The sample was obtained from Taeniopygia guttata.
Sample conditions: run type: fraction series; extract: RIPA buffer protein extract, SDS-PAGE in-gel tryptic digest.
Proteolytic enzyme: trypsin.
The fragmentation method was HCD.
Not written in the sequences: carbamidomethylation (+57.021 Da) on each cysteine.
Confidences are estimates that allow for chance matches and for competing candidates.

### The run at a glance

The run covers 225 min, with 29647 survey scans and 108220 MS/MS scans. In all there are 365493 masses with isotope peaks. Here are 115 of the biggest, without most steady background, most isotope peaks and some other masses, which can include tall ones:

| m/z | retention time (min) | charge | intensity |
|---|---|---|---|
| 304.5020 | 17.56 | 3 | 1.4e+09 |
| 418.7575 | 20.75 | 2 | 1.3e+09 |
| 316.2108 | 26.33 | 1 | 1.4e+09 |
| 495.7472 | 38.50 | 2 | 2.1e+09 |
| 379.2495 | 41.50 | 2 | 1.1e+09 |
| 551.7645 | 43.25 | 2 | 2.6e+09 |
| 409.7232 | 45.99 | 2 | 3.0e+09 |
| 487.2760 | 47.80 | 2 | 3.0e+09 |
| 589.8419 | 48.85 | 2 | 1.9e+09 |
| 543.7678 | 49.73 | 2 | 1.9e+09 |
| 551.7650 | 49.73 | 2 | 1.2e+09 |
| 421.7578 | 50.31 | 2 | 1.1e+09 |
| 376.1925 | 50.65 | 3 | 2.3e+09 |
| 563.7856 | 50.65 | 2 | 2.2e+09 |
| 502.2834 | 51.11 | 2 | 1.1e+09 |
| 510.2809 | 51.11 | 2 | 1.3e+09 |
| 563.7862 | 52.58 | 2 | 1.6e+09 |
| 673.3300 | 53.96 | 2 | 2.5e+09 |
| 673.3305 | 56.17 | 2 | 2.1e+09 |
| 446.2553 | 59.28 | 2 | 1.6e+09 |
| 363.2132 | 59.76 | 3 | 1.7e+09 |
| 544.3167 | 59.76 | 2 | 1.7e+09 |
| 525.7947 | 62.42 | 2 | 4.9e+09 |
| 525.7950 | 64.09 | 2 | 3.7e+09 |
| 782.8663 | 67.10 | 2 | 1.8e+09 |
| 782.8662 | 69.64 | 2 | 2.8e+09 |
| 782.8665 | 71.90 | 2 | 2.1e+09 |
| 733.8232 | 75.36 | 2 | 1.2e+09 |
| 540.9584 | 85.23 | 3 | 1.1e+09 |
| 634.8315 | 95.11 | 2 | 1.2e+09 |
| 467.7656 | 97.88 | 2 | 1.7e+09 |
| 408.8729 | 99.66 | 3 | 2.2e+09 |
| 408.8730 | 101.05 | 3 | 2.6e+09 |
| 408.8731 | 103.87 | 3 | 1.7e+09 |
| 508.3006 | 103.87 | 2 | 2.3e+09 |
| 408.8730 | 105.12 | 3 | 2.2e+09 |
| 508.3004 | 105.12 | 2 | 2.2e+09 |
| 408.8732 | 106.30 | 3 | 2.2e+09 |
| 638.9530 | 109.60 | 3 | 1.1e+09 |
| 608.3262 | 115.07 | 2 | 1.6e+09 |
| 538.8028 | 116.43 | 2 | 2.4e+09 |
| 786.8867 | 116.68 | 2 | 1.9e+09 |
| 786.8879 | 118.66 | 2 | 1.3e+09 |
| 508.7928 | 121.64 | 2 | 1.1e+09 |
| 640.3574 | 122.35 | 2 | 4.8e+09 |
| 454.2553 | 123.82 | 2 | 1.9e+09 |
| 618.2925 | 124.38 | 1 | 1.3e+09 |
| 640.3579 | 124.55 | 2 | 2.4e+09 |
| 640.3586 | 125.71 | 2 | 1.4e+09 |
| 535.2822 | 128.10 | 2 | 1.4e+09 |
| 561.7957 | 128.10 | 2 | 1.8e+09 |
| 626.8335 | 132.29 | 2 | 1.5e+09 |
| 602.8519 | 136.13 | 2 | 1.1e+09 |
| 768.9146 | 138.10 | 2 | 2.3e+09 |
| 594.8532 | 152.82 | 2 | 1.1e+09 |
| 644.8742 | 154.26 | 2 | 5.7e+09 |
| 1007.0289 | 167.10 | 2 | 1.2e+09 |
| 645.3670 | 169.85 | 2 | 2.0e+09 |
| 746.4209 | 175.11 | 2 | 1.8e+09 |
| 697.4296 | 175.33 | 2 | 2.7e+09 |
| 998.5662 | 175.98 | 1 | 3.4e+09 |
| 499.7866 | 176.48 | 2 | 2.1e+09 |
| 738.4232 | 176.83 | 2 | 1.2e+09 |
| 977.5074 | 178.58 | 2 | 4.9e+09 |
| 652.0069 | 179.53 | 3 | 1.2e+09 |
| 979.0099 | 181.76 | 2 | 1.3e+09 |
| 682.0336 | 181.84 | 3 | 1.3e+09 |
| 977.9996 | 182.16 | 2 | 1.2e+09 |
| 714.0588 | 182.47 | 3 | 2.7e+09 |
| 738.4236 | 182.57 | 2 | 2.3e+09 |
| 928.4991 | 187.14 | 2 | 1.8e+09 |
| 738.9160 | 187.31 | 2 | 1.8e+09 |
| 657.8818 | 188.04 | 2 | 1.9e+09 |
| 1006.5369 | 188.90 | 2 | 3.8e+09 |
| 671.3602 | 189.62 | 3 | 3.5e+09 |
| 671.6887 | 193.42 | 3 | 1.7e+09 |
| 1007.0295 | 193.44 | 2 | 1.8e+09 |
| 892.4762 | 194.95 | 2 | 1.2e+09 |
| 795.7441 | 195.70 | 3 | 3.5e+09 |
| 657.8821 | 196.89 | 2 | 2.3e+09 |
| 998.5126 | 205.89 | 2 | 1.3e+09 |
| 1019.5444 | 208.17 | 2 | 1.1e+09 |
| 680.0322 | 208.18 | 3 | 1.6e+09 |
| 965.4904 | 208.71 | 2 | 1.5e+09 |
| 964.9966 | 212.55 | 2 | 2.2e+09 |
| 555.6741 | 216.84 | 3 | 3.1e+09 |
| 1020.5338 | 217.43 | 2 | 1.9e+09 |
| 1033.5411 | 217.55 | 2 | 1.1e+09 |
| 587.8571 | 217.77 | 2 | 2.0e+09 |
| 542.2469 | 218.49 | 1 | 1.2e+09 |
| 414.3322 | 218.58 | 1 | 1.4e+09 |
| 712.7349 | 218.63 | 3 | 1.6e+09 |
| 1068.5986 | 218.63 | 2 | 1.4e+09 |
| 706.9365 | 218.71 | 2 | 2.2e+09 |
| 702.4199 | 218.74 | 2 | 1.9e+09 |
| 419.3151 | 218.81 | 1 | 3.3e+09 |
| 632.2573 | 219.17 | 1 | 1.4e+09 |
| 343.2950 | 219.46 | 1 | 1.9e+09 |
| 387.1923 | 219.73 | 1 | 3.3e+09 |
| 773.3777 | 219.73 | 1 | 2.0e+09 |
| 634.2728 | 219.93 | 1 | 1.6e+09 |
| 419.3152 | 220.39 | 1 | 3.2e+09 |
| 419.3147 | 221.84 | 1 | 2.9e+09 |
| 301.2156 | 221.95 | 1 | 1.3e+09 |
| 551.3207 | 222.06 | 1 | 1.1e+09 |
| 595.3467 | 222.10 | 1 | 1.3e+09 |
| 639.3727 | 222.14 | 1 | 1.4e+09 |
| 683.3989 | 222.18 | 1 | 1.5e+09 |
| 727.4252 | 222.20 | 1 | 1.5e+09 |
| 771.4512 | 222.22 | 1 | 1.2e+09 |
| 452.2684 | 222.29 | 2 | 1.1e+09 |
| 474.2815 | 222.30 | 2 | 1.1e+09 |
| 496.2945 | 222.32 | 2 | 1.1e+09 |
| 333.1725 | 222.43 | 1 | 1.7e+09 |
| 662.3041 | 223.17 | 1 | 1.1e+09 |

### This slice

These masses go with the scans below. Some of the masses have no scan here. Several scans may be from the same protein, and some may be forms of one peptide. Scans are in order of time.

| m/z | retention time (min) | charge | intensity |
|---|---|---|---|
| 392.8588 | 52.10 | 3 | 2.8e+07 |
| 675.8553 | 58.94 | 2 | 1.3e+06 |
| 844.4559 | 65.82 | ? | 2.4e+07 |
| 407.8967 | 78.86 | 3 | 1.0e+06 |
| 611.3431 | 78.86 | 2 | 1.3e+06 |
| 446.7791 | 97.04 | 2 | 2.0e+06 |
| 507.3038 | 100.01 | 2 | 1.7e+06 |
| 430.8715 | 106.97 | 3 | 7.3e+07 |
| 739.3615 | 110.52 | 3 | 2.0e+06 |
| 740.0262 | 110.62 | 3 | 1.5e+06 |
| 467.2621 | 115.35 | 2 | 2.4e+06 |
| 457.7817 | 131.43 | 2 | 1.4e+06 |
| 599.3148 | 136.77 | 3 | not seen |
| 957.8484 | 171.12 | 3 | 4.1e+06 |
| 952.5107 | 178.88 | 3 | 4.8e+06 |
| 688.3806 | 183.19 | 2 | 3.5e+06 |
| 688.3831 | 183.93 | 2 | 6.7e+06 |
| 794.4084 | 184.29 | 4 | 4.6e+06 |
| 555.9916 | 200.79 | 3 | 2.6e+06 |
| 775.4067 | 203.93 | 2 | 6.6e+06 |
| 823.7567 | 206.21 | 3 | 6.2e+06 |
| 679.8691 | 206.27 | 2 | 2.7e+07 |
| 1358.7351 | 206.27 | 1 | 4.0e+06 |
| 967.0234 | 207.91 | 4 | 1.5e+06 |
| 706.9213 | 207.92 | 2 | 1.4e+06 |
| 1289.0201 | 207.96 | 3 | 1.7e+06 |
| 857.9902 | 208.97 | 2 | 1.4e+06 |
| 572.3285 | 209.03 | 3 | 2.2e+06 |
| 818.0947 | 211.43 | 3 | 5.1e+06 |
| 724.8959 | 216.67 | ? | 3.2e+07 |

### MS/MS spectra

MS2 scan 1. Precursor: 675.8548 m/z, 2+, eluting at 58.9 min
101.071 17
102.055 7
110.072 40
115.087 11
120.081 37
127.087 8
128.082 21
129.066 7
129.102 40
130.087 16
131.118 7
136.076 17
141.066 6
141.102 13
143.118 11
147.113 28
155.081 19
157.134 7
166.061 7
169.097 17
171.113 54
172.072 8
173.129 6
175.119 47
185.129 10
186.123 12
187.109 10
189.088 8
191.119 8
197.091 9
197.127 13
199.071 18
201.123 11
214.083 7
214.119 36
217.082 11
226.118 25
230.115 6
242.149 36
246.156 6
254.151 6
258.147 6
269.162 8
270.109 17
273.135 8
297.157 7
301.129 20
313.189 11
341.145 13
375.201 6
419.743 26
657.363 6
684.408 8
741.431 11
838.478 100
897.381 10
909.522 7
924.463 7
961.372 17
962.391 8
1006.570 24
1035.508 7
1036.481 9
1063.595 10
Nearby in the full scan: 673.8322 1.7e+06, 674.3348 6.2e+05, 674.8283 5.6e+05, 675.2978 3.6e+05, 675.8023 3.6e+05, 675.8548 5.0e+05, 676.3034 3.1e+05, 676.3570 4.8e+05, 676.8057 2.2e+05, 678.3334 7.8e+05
Peptide matches:
1. DTAGPAPGPVLAER | very high, 99%
Source protein: Protein transport protein Sec31A (SEC31B, H0ZBD3)
Assigned peaks:
838.478: y8
175.119: y1
419.743: y8^2
226.118: AGP internal
1006.570: y10
199.071: b2-18
270.109: b3-18
741.431: y7
217.082: b2
1063.595: y11
189.088: a2
684.408: y6
297.157: AGPA internal
102.055: imm. E
909.522: y9
254.151: GPV internal
230.115: TAG internal
375.201: y3

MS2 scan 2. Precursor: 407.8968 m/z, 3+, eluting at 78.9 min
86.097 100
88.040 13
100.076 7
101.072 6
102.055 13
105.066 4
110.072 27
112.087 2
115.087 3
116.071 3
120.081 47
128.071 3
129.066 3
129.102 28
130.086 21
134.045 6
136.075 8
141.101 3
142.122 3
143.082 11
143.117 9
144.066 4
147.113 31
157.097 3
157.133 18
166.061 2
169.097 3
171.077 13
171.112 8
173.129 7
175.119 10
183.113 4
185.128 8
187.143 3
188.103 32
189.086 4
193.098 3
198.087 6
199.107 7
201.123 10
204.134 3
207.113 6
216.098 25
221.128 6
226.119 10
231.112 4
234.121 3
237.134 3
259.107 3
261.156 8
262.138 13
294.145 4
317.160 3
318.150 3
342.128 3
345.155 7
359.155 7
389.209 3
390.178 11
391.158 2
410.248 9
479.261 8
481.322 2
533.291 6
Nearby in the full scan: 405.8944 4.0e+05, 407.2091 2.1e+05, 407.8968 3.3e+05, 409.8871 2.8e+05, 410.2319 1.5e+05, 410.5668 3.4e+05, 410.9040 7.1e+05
Peptide matches:
1. RPVGVSFAFGGK | very high, 99%
Source protein: Protein transport protein Sec31A (SEC31B, H0ZBD3)
Assigned peaks:
120.081: imm. F
147.113: y1
129.102: y1-18
130.086: y1-17
410.248: b4
261.156: y3
479.261: y5
533.291: y11^2
204.134: y2
237.134: b2-17
112.087: imm. R-17

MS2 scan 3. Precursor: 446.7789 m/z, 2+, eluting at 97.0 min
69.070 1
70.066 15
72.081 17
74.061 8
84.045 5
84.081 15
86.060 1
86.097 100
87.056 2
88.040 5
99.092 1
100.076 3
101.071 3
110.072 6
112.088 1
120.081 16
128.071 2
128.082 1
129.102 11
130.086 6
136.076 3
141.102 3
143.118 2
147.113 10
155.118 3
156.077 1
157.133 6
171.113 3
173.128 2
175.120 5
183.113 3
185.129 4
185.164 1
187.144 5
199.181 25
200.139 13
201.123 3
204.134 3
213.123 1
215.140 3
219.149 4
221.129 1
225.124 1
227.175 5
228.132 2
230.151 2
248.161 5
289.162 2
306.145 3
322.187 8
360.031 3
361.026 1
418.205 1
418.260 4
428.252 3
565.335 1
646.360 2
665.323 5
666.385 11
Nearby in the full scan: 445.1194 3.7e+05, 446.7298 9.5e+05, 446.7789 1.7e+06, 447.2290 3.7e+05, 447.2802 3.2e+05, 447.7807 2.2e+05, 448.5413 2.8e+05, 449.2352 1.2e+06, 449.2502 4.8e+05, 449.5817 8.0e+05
Peptide matches:
1. LITFGLTK | very high, 99%
Source protein: Protein transport protein Sec31A (SEC31B, H0ZBD3)
Assigned peaks:
86.097: imm. L/I
199.181: a2
120.081: imm. F
84.081: imm. K-17
129.102: y1-18
666.385: y6
147.113: y1
74.061: imm. T
130.086: y1-17
248.161: y2
187.144: IT-28 internal
227.175: b2
418.260: y4
306.145: TFG internal
215.140: IT internal
171.113: GL internal
201.123: y4-17^2
230.151: y2-18
143.118: GL-28 internal
565.335: y5

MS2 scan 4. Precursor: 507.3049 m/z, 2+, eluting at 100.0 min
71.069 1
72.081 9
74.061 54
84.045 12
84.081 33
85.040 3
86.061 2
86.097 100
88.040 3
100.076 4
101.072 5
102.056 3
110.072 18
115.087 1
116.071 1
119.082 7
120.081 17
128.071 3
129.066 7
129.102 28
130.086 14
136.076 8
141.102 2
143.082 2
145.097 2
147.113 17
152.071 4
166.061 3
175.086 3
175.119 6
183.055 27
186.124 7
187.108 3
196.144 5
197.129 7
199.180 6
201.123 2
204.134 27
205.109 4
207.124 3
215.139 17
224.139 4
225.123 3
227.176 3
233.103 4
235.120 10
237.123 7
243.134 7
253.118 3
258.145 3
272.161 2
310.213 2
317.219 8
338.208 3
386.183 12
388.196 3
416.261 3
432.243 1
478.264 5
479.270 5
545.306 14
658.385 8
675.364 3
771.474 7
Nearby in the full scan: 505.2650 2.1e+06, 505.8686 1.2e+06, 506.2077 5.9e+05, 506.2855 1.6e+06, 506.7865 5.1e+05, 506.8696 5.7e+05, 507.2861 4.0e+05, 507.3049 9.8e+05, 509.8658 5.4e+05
Peptide matches:
1. ELLIEQLR | very high, 98%
Source protein: Protein transport protein Sec31A (SEC31B, H0ZBD3)
Assigned peaks:
86.097: imm. L/I
215.139: a2
545.306: y4
84.045: imm. E-18
658.385: y5
243.134: b2
771.474: y6
175.119: y1
101.072: imm. Q
416.261: y3
338.208: b3-18
225.123: b2-18
102.056: a1

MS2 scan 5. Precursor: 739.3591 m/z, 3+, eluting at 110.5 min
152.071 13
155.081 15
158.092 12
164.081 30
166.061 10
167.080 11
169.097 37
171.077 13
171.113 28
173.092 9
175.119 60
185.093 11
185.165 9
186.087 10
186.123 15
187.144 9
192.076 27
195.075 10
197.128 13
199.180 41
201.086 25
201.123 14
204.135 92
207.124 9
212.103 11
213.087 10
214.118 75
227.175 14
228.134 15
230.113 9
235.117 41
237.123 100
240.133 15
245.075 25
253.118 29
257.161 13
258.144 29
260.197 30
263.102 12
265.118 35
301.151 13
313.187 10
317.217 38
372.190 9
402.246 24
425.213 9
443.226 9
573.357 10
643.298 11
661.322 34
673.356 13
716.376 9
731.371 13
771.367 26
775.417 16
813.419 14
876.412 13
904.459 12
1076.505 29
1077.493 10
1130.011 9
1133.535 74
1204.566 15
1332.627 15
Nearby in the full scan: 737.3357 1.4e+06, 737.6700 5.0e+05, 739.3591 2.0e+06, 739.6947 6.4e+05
Peptide matches:
1. AAAASAAEAGIGAAGGDESDEALLK | very high, 99%
Source protein: 26S proteasome non-ATPase regulatory subunit 4 (A0A674HLT1)
Assigned peaks:
214.118: b3
1133.535: y11
260.197: y2
1076.505: y10
771.367: b10
775.417: y7
1332.627: y14
228.134: GIG internal
186.123: a3
1204.566: y12
301.151: AAAS internal
904.459: y8
212.103: AAS-18 internal
643.298: b8
313.187: IGAA internal
186.087: AGG internal
573.357: y5
372.190: b5
443.226: b6
425.213: b6-18
230.113: AAS internal
187.144: y3^2

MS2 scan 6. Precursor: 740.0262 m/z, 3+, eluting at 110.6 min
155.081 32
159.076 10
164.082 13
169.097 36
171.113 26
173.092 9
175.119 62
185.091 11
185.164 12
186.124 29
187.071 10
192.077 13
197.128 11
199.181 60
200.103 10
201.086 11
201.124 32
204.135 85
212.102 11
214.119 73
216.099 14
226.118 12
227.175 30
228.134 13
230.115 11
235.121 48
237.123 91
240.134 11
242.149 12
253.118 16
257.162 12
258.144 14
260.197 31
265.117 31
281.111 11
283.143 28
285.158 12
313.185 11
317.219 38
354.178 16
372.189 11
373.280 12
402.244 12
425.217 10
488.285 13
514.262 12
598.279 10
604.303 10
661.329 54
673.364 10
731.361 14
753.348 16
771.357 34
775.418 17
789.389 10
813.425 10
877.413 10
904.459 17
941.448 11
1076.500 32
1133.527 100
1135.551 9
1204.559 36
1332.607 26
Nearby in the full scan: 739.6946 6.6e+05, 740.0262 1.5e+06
Peptide matches:
1. AAAASAAEAGIGAAGGDESDEALLK with an M+2 precursor | very high, 99%
Source protein: 26S proteasome non-ATPase regulatory subunit 4 (A0A674HLT1)
Assigned peaks:
1133.527: y11
214.119: b3
1204.559: y12
771.357: b10
1076.500: y10
260.197: y2
186.124: a3
1332.607: y14
904.459: y8
775.418: y7
354.178: b5-18
753.348: b10-18
228.134: GIG internal
514.262: b7
285.158: b4
373.280: y3
257.162: a4
242.149: AGI internal
230.115: AAS internal
372.189: b5
313.185: IGAA internal
212.102: AAS-18 internal
425.217: b6-18
200.103: GAA internal

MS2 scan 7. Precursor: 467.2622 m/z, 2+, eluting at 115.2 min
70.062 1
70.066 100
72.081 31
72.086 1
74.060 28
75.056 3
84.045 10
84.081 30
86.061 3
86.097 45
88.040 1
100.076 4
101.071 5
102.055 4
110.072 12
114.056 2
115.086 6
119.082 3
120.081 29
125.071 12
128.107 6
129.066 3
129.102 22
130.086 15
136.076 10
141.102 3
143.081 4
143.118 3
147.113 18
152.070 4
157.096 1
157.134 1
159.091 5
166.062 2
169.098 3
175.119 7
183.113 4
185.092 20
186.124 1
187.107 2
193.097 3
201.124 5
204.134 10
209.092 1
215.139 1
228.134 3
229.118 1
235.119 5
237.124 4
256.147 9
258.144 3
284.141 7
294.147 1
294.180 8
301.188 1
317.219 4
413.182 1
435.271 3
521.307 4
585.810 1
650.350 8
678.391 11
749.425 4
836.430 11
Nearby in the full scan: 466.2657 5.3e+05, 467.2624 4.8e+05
Peptide matches:
1. (ac)-AAAGSVFLR | moderate, 70%
Source protein: Serine/threonine-protein phosphatase CPPED1 (CPPED1, H0Z3S8), if the peptide is right
Assigned peaks:
86.097: imm. L/I
72.081: imm. V
120.081: imm. F
185.092: b2
678.391: y6
175.119: y1
749.425: y7
86.061: a1
435.271: y3
228.134: a3
114.056: b1
157.096: a2

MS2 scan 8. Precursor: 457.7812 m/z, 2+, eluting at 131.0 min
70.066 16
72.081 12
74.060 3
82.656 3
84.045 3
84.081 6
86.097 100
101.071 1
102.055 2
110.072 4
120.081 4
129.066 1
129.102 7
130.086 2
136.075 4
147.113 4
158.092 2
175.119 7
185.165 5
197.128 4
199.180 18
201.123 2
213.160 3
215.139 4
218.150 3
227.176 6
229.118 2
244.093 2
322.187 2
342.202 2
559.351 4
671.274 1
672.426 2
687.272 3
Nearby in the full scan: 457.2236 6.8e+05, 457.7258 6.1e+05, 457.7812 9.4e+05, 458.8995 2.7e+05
Peptide matches:
1. ELLDLLAK | moderate, 70%
Source protein: Serine/threonine-protein phosphatase CPPED1 (CPPED1, H0Z3S8), if the peptide is right
Assigned peaks:
86.097: imm. L/I
199.180: LL-28 internal
129.102: y1-18
227.176: LL internal
84.081: imm. K-17
147.113: y1
559.351: y5
215.139: a2
84.045: imm. E-18
218.150: y2
130.086: y1-17
201.123: y2-17
342.202: LLD internal
102.055: a1
229.118: LD internal
672.426: y6

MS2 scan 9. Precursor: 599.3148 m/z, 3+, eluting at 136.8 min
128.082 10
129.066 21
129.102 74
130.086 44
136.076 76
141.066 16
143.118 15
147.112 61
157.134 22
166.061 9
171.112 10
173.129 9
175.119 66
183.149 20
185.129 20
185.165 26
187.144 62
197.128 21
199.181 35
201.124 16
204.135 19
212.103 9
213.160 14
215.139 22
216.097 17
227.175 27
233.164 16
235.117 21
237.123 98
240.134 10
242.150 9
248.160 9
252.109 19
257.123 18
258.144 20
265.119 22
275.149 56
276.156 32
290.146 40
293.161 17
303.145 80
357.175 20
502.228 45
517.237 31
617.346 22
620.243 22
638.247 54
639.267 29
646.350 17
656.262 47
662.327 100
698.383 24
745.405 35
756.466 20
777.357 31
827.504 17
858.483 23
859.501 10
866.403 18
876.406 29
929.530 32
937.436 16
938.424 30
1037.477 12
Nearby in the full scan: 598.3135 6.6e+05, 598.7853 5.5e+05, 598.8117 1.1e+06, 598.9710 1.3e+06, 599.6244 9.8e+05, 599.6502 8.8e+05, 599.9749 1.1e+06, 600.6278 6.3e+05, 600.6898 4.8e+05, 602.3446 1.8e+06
Peptide matches:
1. NHETSSPLALQDLIEK with an M+1 precursor | very high, 99%
Source protein: Protein transport protein Sec31A (SEC31B, H0ZBD3)
Assigned peaks:
129.102: y1-18
147.112: y1
638.247: b6-18
656.262: b6
130.086: y1-17
745.405: y6
276.156: y2
929.530: y8
858.483: y7
617.346: y5
258.144: y2-18
357.175: LQD internal
252.109: b2
866.403: b8
937.436: b9

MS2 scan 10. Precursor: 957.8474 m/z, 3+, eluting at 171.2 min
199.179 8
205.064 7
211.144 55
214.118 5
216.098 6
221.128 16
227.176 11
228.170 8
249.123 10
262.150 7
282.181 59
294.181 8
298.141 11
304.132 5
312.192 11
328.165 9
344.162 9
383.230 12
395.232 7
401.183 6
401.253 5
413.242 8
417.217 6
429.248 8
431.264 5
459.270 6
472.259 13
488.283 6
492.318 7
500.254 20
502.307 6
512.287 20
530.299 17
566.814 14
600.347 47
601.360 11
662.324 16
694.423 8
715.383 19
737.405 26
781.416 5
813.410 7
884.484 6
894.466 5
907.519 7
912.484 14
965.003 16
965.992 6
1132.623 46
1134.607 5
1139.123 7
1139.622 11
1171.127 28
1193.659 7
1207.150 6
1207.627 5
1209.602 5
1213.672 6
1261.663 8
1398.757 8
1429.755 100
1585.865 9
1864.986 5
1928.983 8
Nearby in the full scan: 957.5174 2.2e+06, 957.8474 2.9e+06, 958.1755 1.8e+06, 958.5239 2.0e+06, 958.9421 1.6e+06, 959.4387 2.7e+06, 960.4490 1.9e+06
Peptide matches:
1. FTPLAPITTPVM(ox)GVPAEPQGIHPQLSR with an M+1 precursor | high, 85%
Source protein: Protein transport protein Sec31A (SEC31B, H0ZBD3)
Assigned peaks:
1429.755: y13
282.181: PLA internal
211.144: PL internal
600.347: y5
1132.623: y10
1171.127: y22^2
737.405: y6
512.287: b5-18
500.254: PVM(ox)GV internal
715.383: y13^2
530.299: b5
965.003: y18^2
221.128: a2
566.814: y10^2
383.230: TPLA internal
298.141: PAE internal
312.192: TPL internal
1139.622: y22-64^2+i
249.123: b2
328.165: b3-18
344.162: PVM(ox) internal
413.242: PITT internal
294.181: TPL-18 internal
1261.663: y11
1928.983: y18
907.519: y8
205.064: M(ox)G internal
1139.123: y22-64^2
262.150: y2
492.318: PLAPI internal
401.183: PVM(ox)G internal
304.132: VM(ox)G internal

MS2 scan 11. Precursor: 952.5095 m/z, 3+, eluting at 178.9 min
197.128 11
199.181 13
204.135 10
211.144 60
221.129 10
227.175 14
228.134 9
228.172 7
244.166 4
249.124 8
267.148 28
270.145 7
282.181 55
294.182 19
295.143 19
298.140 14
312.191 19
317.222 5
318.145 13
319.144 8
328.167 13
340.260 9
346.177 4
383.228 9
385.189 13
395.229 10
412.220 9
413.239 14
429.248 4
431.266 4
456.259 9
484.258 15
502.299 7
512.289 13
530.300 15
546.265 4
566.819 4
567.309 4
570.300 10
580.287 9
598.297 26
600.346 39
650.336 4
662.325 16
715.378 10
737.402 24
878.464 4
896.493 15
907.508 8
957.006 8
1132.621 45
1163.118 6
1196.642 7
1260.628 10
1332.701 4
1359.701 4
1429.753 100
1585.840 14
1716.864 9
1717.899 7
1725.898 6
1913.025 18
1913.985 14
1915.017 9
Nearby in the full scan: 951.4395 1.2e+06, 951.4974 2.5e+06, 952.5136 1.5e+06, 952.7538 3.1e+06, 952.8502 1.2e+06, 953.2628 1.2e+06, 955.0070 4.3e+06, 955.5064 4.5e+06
Peptide matches:
1. FTPLAPITTPVMGVPAEPQGIHPQLSR with an M+1 precursor | high, 90%
Source protein: Protein transport protein Sec31A (SEC31B, H0ZBD3)
Assigned peaks:
1429.753: y13
282.181: PLA internal
1132.621: y10
600.346: y5
737.402: y6
294.182: TPL-18 internal
312.191: TPL internal
1913.025: y18
484.258: PVMGV internal
530.300: b5
413.239: PITT internal
298.140: PAE internal
1585.840: y15
512.289: b5-18
385.189: PVMG internal
328.167: b3-18
715.378: y13^2
221.129: a2
383.228: TPLA internal
1716.864: y16
907.508: y8
957.006: y18^2
249.124: b2
502.299: a5
1163.118: y22^2
346.177: b3
1332.701: y12
566.819: y10^2

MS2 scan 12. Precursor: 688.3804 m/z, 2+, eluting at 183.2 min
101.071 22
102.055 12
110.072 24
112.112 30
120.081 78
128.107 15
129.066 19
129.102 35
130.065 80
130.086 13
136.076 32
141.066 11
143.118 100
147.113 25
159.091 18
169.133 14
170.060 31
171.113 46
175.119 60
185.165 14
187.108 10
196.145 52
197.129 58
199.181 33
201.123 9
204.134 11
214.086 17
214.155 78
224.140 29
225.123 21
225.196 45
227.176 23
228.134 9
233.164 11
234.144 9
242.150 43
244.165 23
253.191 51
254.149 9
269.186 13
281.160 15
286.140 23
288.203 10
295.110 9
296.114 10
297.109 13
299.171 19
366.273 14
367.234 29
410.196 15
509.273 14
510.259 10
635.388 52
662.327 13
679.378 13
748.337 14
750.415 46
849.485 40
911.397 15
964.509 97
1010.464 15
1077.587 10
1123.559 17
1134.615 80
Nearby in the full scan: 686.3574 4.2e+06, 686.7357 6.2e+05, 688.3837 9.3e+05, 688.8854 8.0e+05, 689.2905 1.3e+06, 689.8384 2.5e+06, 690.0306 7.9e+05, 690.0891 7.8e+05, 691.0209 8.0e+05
Peptide matches:
1. QLGIDVDSFLLR | very high, 99%
Source protein: NADH dehydrogenase [ubiquinone] iron-sulfur protein 5 (NDUFS5, B5G0Z7)
Assigned peaks:
143.118: LG-28 internal
964.509: y8
1134.615: y10
214.155: a2
120.081: imm. F
175.119: y1
635.388: y5
171.113: LG internal
750.415: y6
242.150: b2
849.485: y7
199.181: LL-28 internal
224.140: b2-18
227.176: LL internal
286.140: GID internal
101.071: a1
225.123: b2-17
299.171: b3
281.160: b3-18
509.273: b5-18
679.378: precursor-18^2
1077.587: y9
288.203: y2
510.259: b5-17

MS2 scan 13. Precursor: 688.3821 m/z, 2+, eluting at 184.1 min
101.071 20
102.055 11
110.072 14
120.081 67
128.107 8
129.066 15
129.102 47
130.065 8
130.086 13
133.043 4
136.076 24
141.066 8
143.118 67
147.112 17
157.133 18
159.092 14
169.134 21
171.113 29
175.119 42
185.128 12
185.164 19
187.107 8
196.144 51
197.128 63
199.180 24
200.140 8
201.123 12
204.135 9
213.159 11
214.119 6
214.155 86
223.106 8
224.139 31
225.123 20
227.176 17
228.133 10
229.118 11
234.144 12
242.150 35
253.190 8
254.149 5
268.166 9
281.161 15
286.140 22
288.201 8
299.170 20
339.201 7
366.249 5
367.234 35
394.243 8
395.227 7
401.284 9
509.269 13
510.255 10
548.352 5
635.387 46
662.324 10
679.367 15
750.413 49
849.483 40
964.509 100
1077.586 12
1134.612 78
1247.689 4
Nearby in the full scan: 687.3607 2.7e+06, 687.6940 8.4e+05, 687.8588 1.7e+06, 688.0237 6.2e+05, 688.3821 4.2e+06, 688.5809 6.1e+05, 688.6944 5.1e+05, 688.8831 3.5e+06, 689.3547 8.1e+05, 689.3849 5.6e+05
The same precursor as scan 12. The peaks in common include that scan's y1, y2, y5, y6, y7, y8, y9 and y10.
Peptide matches:
1. QLGIDVDSFLLR | very high, 99%
Source protein: NADH dehydrogenase [ubiquinone] iron-sulfur protein 5 (NDUFS5, B5G0Z7)
Assigned peaks:
964.509: y8
214.155: a2
1134.612: y10
120.081: imm. F
143.118: LG-28 internal
750.413: y6
635.387: y5
175.119: y1
849.483: y7
242.150: b2
224.139: b2-18
171.113: LG internal
199.180: LL-28 internal
286.140: GID internal
299.170: b3
225.123: b2-17
101.071: a1
227.176: LL internal
281.161: b3-18
679.367: precursor-18^2
509.269: b5-18
1077.586: y9
201.123: ID-28 internal
229.118: ID internal
510.255: b5-17
401.284: y3
394.243: b4-18
288.201: y2
395.227: b4-17
548.352: y4
1247.689: y11

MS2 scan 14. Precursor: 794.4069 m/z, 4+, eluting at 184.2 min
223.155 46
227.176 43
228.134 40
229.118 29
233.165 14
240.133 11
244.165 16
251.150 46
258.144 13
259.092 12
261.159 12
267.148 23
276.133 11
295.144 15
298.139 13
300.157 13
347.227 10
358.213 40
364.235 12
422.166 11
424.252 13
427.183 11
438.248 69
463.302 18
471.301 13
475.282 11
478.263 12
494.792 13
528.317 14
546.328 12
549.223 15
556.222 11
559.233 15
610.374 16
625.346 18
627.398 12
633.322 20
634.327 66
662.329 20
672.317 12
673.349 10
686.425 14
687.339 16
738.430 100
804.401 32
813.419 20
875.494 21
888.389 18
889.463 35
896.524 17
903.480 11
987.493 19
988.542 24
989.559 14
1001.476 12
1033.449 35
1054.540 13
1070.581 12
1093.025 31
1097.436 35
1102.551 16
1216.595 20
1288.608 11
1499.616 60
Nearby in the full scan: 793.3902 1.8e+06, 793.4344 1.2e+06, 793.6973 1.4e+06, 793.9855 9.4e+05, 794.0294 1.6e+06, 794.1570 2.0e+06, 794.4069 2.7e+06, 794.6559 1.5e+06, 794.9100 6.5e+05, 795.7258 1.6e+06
Peptide matches:
1. HIIVFQHIPLFLSKPDEDDDYFNLEK with an M+2 precursor | high, 90%
Source protein: Serine/threonine-protein phosphatase CPPED1 (CPPED1, H0Z3S8)
Assigned peaks:
738.430: b6
438.248: b7^2
634.327: y5-17+i
1499.616: y12
223.155: a2
251.150: b2
358.213: PLF internal
1093.025: y18^2
875.494: b7
813.419: y6
633.322: y5-17
463.302: b4
610.374: b5
686.425: PLFLSK internal
494.792: b8^2
258.144: y2-18
364.235: b3

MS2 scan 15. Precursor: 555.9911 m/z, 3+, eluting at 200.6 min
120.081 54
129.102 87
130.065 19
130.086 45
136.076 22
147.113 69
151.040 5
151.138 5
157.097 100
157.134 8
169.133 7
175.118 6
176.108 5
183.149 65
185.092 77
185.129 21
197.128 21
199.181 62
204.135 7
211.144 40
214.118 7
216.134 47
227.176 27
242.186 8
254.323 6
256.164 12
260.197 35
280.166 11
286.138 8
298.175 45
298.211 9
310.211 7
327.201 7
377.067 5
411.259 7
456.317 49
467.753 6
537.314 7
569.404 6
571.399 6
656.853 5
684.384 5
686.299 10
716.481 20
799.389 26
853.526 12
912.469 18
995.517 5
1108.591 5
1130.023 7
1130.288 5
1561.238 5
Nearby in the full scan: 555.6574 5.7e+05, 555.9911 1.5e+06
Peptide matches:
1. SPLIAAMQHFLPVLK with an M+1 precursor | very high, 99%
Source protein: Importin 7 (IPO7, A0A674HQ26)
Assigned peaks:
157.097: a2
129.102: y1-18
185.092: b2
147.113: y1
183.149: PL-28 internal
199.181: LI-28 internal
120.081: imm. F
456.317: y4
130.086: y1-17
298.175: b3
211.144: PL internal
260.197: y2
227.176: LI internal
185.129: IA internal
197.128: PV internal
256.164: IAA internal
853.526: y7
280.166: b3-18
298.211: LIA internal
157.134: IA-28 internal
242.186: y2-18
310.211: LPV internal
169.133: PV-28 internal
411.259: b4
569.404: y5

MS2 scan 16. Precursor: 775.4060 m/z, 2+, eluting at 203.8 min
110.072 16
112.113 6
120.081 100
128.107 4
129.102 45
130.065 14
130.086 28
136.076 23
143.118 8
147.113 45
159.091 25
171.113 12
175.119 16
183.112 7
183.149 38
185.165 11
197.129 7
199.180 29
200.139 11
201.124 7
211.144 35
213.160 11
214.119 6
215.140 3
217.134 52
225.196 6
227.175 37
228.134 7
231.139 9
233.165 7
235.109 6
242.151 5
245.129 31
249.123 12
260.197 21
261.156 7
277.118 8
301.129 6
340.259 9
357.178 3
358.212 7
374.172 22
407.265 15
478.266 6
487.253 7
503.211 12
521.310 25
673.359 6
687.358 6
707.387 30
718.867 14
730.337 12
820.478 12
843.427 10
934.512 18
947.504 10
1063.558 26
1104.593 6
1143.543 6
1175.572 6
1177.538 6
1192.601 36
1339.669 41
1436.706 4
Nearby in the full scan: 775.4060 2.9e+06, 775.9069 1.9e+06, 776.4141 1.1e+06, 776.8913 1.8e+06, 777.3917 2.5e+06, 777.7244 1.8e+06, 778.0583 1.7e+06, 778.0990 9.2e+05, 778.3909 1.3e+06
Peptide matches:
1. LPFEENLWNFLK | very high, 99%
Source protein: Protein transport protein Sec31A (SEC31B, H0ZBD3)
Assigned peaks:
120.081: imm. F
217.134: PF-28 internal
129.102: y1-18
147.113: y1
1339.669: y10
183.149: a2
1192.601: y9
211.144: b2
245.129: PF internal
707.387: y5
130.086: y1-17
1063.558: y8
521.310: y4
159.091: imm. W
374.172: PFE internal
260.197: y2
934.512: y7
407.265: y3
718.867: y11^2
730.337: b6
249.123: FE-28 internal
503.211: PFEE internal
820.478: y6
200.139: NL-28 internal
843.427: b7
277.118: FE internal
358.212: b3
487.253: b4
228.134: NL internal
1143.543: b9
1175.572: y9-17
301.129: WN internal
1436.706: y11
357.178: ENL internal

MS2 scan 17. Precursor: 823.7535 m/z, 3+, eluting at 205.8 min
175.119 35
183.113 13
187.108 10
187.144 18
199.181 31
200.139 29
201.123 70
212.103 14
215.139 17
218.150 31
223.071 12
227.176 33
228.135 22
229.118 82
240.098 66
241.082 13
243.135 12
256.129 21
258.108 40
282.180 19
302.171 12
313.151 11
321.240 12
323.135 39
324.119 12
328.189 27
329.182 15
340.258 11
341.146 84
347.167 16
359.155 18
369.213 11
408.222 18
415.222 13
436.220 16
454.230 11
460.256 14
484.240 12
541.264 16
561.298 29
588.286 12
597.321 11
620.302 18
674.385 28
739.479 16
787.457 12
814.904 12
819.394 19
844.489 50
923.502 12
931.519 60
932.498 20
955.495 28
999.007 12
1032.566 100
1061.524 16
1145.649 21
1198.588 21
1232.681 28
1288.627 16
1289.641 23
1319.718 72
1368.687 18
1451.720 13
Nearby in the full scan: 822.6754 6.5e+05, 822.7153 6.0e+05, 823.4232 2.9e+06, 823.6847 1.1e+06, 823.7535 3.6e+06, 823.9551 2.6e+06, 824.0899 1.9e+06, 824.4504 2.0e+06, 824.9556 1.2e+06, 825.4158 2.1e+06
Peptide matches:
1. EQTLSPAILM(ox)GLHEIAQCIEAK with an M+1 precursor | very high, 99%
Source protein: Protein transport protein Sec31A (SEC31B, H0ZBD3)
Assigned peaks:
341.146: b3-18
201.123: y2-17
240.098: b2-18
258.108: b2
218.150: y2
200.139: y2-18
955.495: y17^2
1198.588: y10
256.129: SPA internal
932.498: y8
282.180: PAI internal
819.394: y7
359.155: b3
1368.687: y12
620.302: y5
1061.524: y9
541.264: b5-18
329.182: y3-18
241.082: b2-17
1451.720: y13-64
999.007: y18^2
814.904: y14^2
302.171: TLS internal
454.230: b4-18
369.213: LSPA internal

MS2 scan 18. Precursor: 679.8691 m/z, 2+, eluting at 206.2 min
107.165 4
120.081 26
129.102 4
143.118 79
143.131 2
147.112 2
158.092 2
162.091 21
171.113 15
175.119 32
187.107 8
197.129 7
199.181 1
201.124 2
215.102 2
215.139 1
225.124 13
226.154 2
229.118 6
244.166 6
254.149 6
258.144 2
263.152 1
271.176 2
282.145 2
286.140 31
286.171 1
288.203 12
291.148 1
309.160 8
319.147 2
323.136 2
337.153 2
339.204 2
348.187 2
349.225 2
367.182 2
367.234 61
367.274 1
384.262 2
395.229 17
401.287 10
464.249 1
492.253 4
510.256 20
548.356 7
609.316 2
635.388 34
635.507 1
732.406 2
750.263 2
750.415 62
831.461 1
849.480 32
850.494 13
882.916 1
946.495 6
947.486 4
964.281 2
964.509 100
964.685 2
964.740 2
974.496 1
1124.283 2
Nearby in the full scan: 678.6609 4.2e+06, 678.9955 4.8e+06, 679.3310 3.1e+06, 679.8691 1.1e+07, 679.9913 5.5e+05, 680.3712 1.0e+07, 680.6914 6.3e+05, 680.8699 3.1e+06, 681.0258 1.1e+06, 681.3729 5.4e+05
Against scan 12, the neutral mass is about 17.02 Da lighter. Recurring here: scan 12's y1, y2, y5, y6, y7 and y8. Moved by the same mass: scan 12's b2 to 225.124, b3 to 282.145.
Peptide matches:
1. (pyro)-QLGIDVDSFLLR | very high, 99%
Source protein: NADH dehydrogenase [ubiquinone] iron-sulfur protein 5 (NDUFS5, B5G0Z7)
Assigned peaks:
964.509: y8
143.118: LG-28 internal
750.415: y6
367.234: a4
635.388: y5
175.119: y1
849.480: y7
286.140: GID internal
120.081: imm. F
510.256: b5
395.229: b4
171.113: LG internal
225.124: b2
288.203: y2
401.287: y3
187.107: DV-28 internal
197.129: a2
548.356: y4
946.495: y8-18
254.149: a3
229.118: ID internal
947.486: y8-17
201.124: ID-28 internal
282.145: b3
158.092: y1-17
215.102: DV internal
384.262: y3-17
732.406: y6-18
271.176: y2-17

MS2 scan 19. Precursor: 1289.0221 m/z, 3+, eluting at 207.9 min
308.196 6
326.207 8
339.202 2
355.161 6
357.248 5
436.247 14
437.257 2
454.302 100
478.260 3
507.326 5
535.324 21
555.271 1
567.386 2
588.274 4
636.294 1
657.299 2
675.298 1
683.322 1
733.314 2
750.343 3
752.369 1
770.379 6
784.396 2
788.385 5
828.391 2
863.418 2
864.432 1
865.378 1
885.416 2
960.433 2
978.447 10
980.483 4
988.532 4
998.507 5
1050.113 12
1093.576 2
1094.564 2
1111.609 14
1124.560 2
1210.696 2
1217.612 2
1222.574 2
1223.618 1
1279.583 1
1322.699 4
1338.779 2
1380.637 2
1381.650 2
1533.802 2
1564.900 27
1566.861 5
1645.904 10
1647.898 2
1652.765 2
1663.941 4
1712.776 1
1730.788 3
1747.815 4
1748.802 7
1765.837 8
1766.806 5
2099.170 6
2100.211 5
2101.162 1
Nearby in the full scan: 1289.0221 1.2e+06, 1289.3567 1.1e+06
Peptide matches:
1. ISSSFNNLDPFGTGQSLPPLQVPEQVTQTTLIPPLK with an M+1 precursor | high, 90%
Source protein: Protein transport protein Sec31A (SEC31B, H0ZBD3)
Assigned peaks:
454.302: y4
1564.900: y14
535.324: PPLQV internal
1050.113: y19^2
978.447: b9
1765.837: b17
1748.802: b17-17
308.196: LPP internal
2099.170: y19
355.161: PEQ internal
357.248: y3
1747.815: b17-18
588.274: PFGTGQ internal
1663.941: y15
750.343: b7
1381.650: b13+i
1338.779: y12
733.314: b7-17
1652.765: b16
567.386: y5
339.202: PLQ internal
863.418: b8
1380.637: b13
1222.574: b11
960.433: b9-18
1279.583: b12
636.294: b6
555.271: PEQVT internal

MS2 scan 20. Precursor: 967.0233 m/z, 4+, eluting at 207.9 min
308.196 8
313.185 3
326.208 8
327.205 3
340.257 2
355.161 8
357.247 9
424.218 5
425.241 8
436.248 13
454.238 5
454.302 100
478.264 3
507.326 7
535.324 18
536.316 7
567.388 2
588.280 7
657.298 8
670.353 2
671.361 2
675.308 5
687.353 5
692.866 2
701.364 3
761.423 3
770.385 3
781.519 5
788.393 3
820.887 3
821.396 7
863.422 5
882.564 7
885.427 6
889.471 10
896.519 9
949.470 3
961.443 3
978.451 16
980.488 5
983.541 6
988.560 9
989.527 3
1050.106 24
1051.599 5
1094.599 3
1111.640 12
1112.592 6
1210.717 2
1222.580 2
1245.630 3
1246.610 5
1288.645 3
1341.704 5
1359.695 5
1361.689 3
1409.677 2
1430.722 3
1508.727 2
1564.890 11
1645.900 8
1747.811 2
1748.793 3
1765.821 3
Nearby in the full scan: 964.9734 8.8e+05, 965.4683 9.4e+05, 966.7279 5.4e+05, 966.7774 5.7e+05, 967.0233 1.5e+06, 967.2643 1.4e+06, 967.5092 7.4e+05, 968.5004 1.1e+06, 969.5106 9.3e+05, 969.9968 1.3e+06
Peptide matches:
1. ISSSFNNLDPFGTGQSLPPLQVPEQVTQTTLIPPLK with an M+1 precursor | high, 90%
Source protein: Protein transport protein Sec31A (SEC31B, H0ZBD3)
Assigned peaks:
454.302: y4
1050.106: y19^2
535.324: PPLQV internal
978.451: b9
1564.890: y14
896.519: y16^2
357.247: y3
308.196: LPP internal
355.161: PEQ internal
588.280: PFGTGQ internal
882.564: y8
863.422: b8
781.519: y7
1765.821: b17
1748.793: b17-17
1222.580: b11
1210.717: y11
1747.811: b17-18
567.388: y5

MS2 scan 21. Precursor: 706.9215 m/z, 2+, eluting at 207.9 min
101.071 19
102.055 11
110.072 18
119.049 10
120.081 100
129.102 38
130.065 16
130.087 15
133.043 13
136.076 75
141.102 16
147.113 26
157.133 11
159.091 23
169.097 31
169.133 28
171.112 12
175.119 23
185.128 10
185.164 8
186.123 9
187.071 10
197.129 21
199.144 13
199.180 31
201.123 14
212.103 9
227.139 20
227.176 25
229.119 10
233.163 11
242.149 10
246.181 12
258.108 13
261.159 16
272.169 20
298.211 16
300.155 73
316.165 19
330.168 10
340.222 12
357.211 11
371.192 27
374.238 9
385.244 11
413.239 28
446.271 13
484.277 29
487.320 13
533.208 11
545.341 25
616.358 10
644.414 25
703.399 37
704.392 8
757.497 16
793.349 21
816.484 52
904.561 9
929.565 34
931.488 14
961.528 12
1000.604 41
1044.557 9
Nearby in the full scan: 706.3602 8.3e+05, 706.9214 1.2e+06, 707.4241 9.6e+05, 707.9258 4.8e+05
Peptide matches:
1. ADLLAIISELQVK | very high, 99%
Source protein: Optineurin (OPTN, A0A674GM34)
Assigned peaks:
300.155: b3
816.484: y7
1000.604: y9
129.102: y1-18
703.399: y6
929.565: y8
484.277: b5
413.239: b4
371.192: ELQ internal
147.113: y1
101.071: imm. Q
298.211: LLA internal
130.087: y1-17
487.320: y4
246.181: y2
385.244: a4
102.055: imm. E
357.211: y3-17
187.071: b2
330.168: ISE internal
374.238: y3

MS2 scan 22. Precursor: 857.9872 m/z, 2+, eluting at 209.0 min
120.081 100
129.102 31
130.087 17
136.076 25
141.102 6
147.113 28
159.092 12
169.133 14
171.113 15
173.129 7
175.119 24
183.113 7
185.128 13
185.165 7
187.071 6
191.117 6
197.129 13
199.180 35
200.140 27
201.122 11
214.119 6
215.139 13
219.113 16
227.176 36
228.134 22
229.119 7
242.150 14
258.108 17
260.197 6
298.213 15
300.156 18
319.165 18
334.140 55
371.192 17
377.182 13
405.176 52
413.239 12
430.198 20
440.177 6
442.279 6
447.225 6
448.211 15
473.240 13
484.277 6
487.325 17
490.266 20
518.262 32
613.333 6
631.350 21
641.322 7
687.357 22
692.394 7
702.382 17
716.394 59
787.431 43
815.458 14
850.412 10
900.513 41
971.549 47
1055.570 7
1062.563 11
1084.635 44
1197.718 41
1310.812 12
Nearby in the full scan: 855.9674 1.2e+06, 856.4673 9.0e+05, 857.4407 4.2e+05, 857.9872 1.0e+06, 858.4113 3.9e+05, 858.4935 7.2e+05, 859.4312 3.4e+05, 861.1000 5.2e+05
Peptide matches:
1. FADAIILAIAGGDNLLK | very high, 99%
Source protein: Protein transport protein Sec31A (SEC31B, H0ZBD3)
Assigned peaks:
120.081: imm. F
716.394: y7
334.140: b3
405.176: b4
971.549: y10
1084.635: y11
787.431: y8
1197.718: y12
900.513: y9
227.176: II internal
199.180: II-28 internal
518.262: b5
129.102: y1-18
147.113: y1
200.140: NL-28 internal
228.134: NL internal
631.350: b6
490.266: a5
300.156: DAI internal
130.087: y1-17
258.108: ADA internal
487.325: y4
371.192: ADAI internal
219.113: b2
298.213: AII internal
242.150: IAG internal
815.458: b8
377.182: a4
185.128: AI internal
1310.812: y13
413.239: DAII internal
260.197: y2
187.071: AD internal
613.333: b6-18
191.117: a2

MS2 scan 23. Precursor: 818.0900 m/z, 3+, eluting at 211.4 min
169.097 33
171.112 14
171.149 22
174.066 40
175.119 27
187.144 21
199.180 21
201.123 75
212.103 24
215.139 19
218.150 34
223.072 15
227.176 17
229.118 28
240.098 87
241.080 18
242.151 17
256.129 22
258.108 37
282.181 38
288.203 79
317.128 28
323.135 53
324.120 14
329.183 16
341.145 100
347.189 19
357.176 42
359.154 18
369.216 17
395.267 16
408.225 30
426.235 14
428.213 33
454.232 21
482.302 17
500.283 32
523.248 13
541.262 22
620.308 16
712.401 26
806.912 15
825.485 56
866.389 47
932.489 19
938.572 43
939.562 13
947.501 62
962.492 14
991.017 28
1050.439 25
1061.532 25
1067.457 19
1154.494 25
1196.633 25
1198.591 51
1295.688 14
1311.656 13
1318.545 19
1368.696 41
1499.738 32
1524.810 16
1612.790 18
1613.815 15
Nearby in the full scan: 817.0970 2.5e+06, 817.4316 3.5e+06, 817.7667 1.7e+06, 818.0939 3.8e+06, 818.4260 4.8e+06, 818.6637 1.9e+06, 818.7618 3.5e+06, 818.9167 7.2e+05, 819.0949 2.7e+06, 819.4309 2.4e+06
Peptide matches:
1. EQTLSPAILMGLHEIAQCIEAK | very high, 99%
Source protein: Protein transport protein Sec31A (SEC31B, H0ZBD3)
Assigned peaks:
341.145: b3-18
240.098: b2-18
201.123: y2-17
947.501: y17^2
1198.591: y10
1368.696: y12
282.181: PAI internal
258.108: b2
218.150: y2
169.097: PA internal
1499.738: y13
991.017: y18^2
1061.532: y9
256.129: SPA internal
541.262: b5-18
187.144: TL-28 internal
199.180: IL-28 internal
454.232: b4-18
347.189: y3
932.489: y8
215.139: TL internal
241.080: b2-17
359.154: b3
227.176: IL internal
369.216: LSPA internal
329.183: y3-18
620.308: y5
395.267: PAIL internal
806.912: y14^2
171.112: GL internal

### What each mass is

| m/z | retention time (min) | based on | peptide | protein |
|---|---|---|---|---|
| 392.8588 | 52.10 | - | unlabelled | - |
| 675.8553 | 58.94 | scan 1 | DTAGPAPGPVLAER | SEC31B |
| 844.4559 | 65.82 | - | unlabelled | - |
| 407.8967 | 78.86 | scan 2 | RPVGVSFAFGGK | SEC31B |
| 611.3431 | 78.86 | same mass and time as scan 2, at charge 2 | RPVGVSFAFGGK | SEC31B |
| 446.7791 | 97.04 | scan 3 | LITFGLTK | SEC31B |
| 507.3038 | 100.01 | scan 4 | ELLIEQLR | SEC31B |
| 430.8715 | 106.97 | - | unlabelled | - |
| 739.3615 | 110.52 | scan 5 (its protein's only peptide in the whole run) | AAAASAAEAGIGAAGGDESDEALLK | 26S proteasome non-ATPase regulatory subunit 4 (A0A674HLT1) (rests on one peptide) |
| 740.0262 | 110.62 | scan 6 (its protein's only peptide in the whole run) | AAAASAAEAGIGAAGGDESDEALLK with an M+2 precursor | 26S proteasome non-ATPase regulatory subunit 4 (A0A674HLT1) (rests on one peptide) |
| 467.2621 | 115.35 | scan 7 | (ac)-AAAGSVFLR (uncertain) | CPPED1, if the peptide is right |
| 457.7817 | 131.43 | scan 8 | ELLDLLAK (uncertain) | CPPED1, if the peptide is right |
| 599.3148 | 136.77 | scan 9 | NHETSSPLALQDLIEK with an M+1 precursor | SEC31B |
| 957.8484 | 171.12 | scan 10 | FTPLAPITTPVM(ox)GVPAEPQGIHPQLSR with an M+1 precursor | SEC31B |
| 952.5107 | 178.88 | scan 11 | FTPLAPITTPVMGVPAEPQGIHPQLSR with an M+1 precursor | SEC31B |
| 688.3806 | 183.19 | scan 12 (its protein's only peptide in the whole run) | QLGIDVDSFLLR | NDUFS5 (rests on one peptide) |
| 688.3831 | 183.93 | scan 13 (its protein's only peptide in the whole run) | QLGIDVDSFLLR | NDUFS5 (rests on one peptide) |
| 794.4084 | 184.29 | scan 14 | HIIVFQHIPLFLSKPDEDDDYFNLEK with an M+2 precursor | CPPED1 |
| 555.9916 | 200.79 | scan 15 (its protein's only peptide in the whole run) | SPLIAAMQHFLPVLK with an M+1 precursor | IPO7 (rests on one peptide) |
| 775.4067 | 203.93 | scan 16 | LPFEENLWNFLK | SEC31B |
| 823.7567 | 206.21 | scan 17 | EQTLSPAILM(ox)GLHEIAQCIEAK with an M+1 precursor | SEC31B |
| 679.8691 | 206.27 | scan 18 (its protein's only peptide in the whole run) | (pyro)-QLGIDVDSFLLR | NDUFS5 (rests on one peptide) |
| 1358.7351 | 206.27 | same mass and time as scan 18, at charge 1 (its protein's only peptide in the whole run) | (pyro)-QLGIDVDSFLLR | NDUFS5 (rests on one peptide) |
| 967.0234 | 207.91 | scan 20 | ISSSFNNLDPFGTGQSLPPLQVPEQVTQTTLIPPLK with an M+1 precursor | SEC31B |
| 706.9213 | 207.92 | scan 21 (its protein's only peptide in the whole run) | ADLLAIISELQVK | OPTN (rests on one peptide) |
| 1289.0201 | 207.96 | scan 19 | ISSSFNNLDPFGTGQSLPPLQVPEQVTQTTLIPPLK with an M+1 precursor | SEC31B |
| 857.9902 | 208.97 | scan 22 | FADAIILAIAGGDNLLK | SEC31B |
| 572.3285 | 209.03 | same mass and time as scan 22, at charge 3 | FADAIILAIAGGDNLLK | SEC31B |
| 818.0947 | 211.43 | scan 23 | EQTLSPAILMGLHEIAQCIEAK | SEC31B |
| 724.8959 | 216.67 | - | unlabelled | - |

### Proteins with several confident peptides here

- Scans 1, 2, 3, 4, 9, 10, 11, 16, 17, 19, 20, 22 and 23: 10 peptides of Protein transport protein Sec31A (SEC31B, H0ZBD3). These scans cover residues 348-383, 391-410, 464-475, 591-607, 682-697, 710-723, 750-757, 1014-1040 and 1119-1140 of its 1180 residues.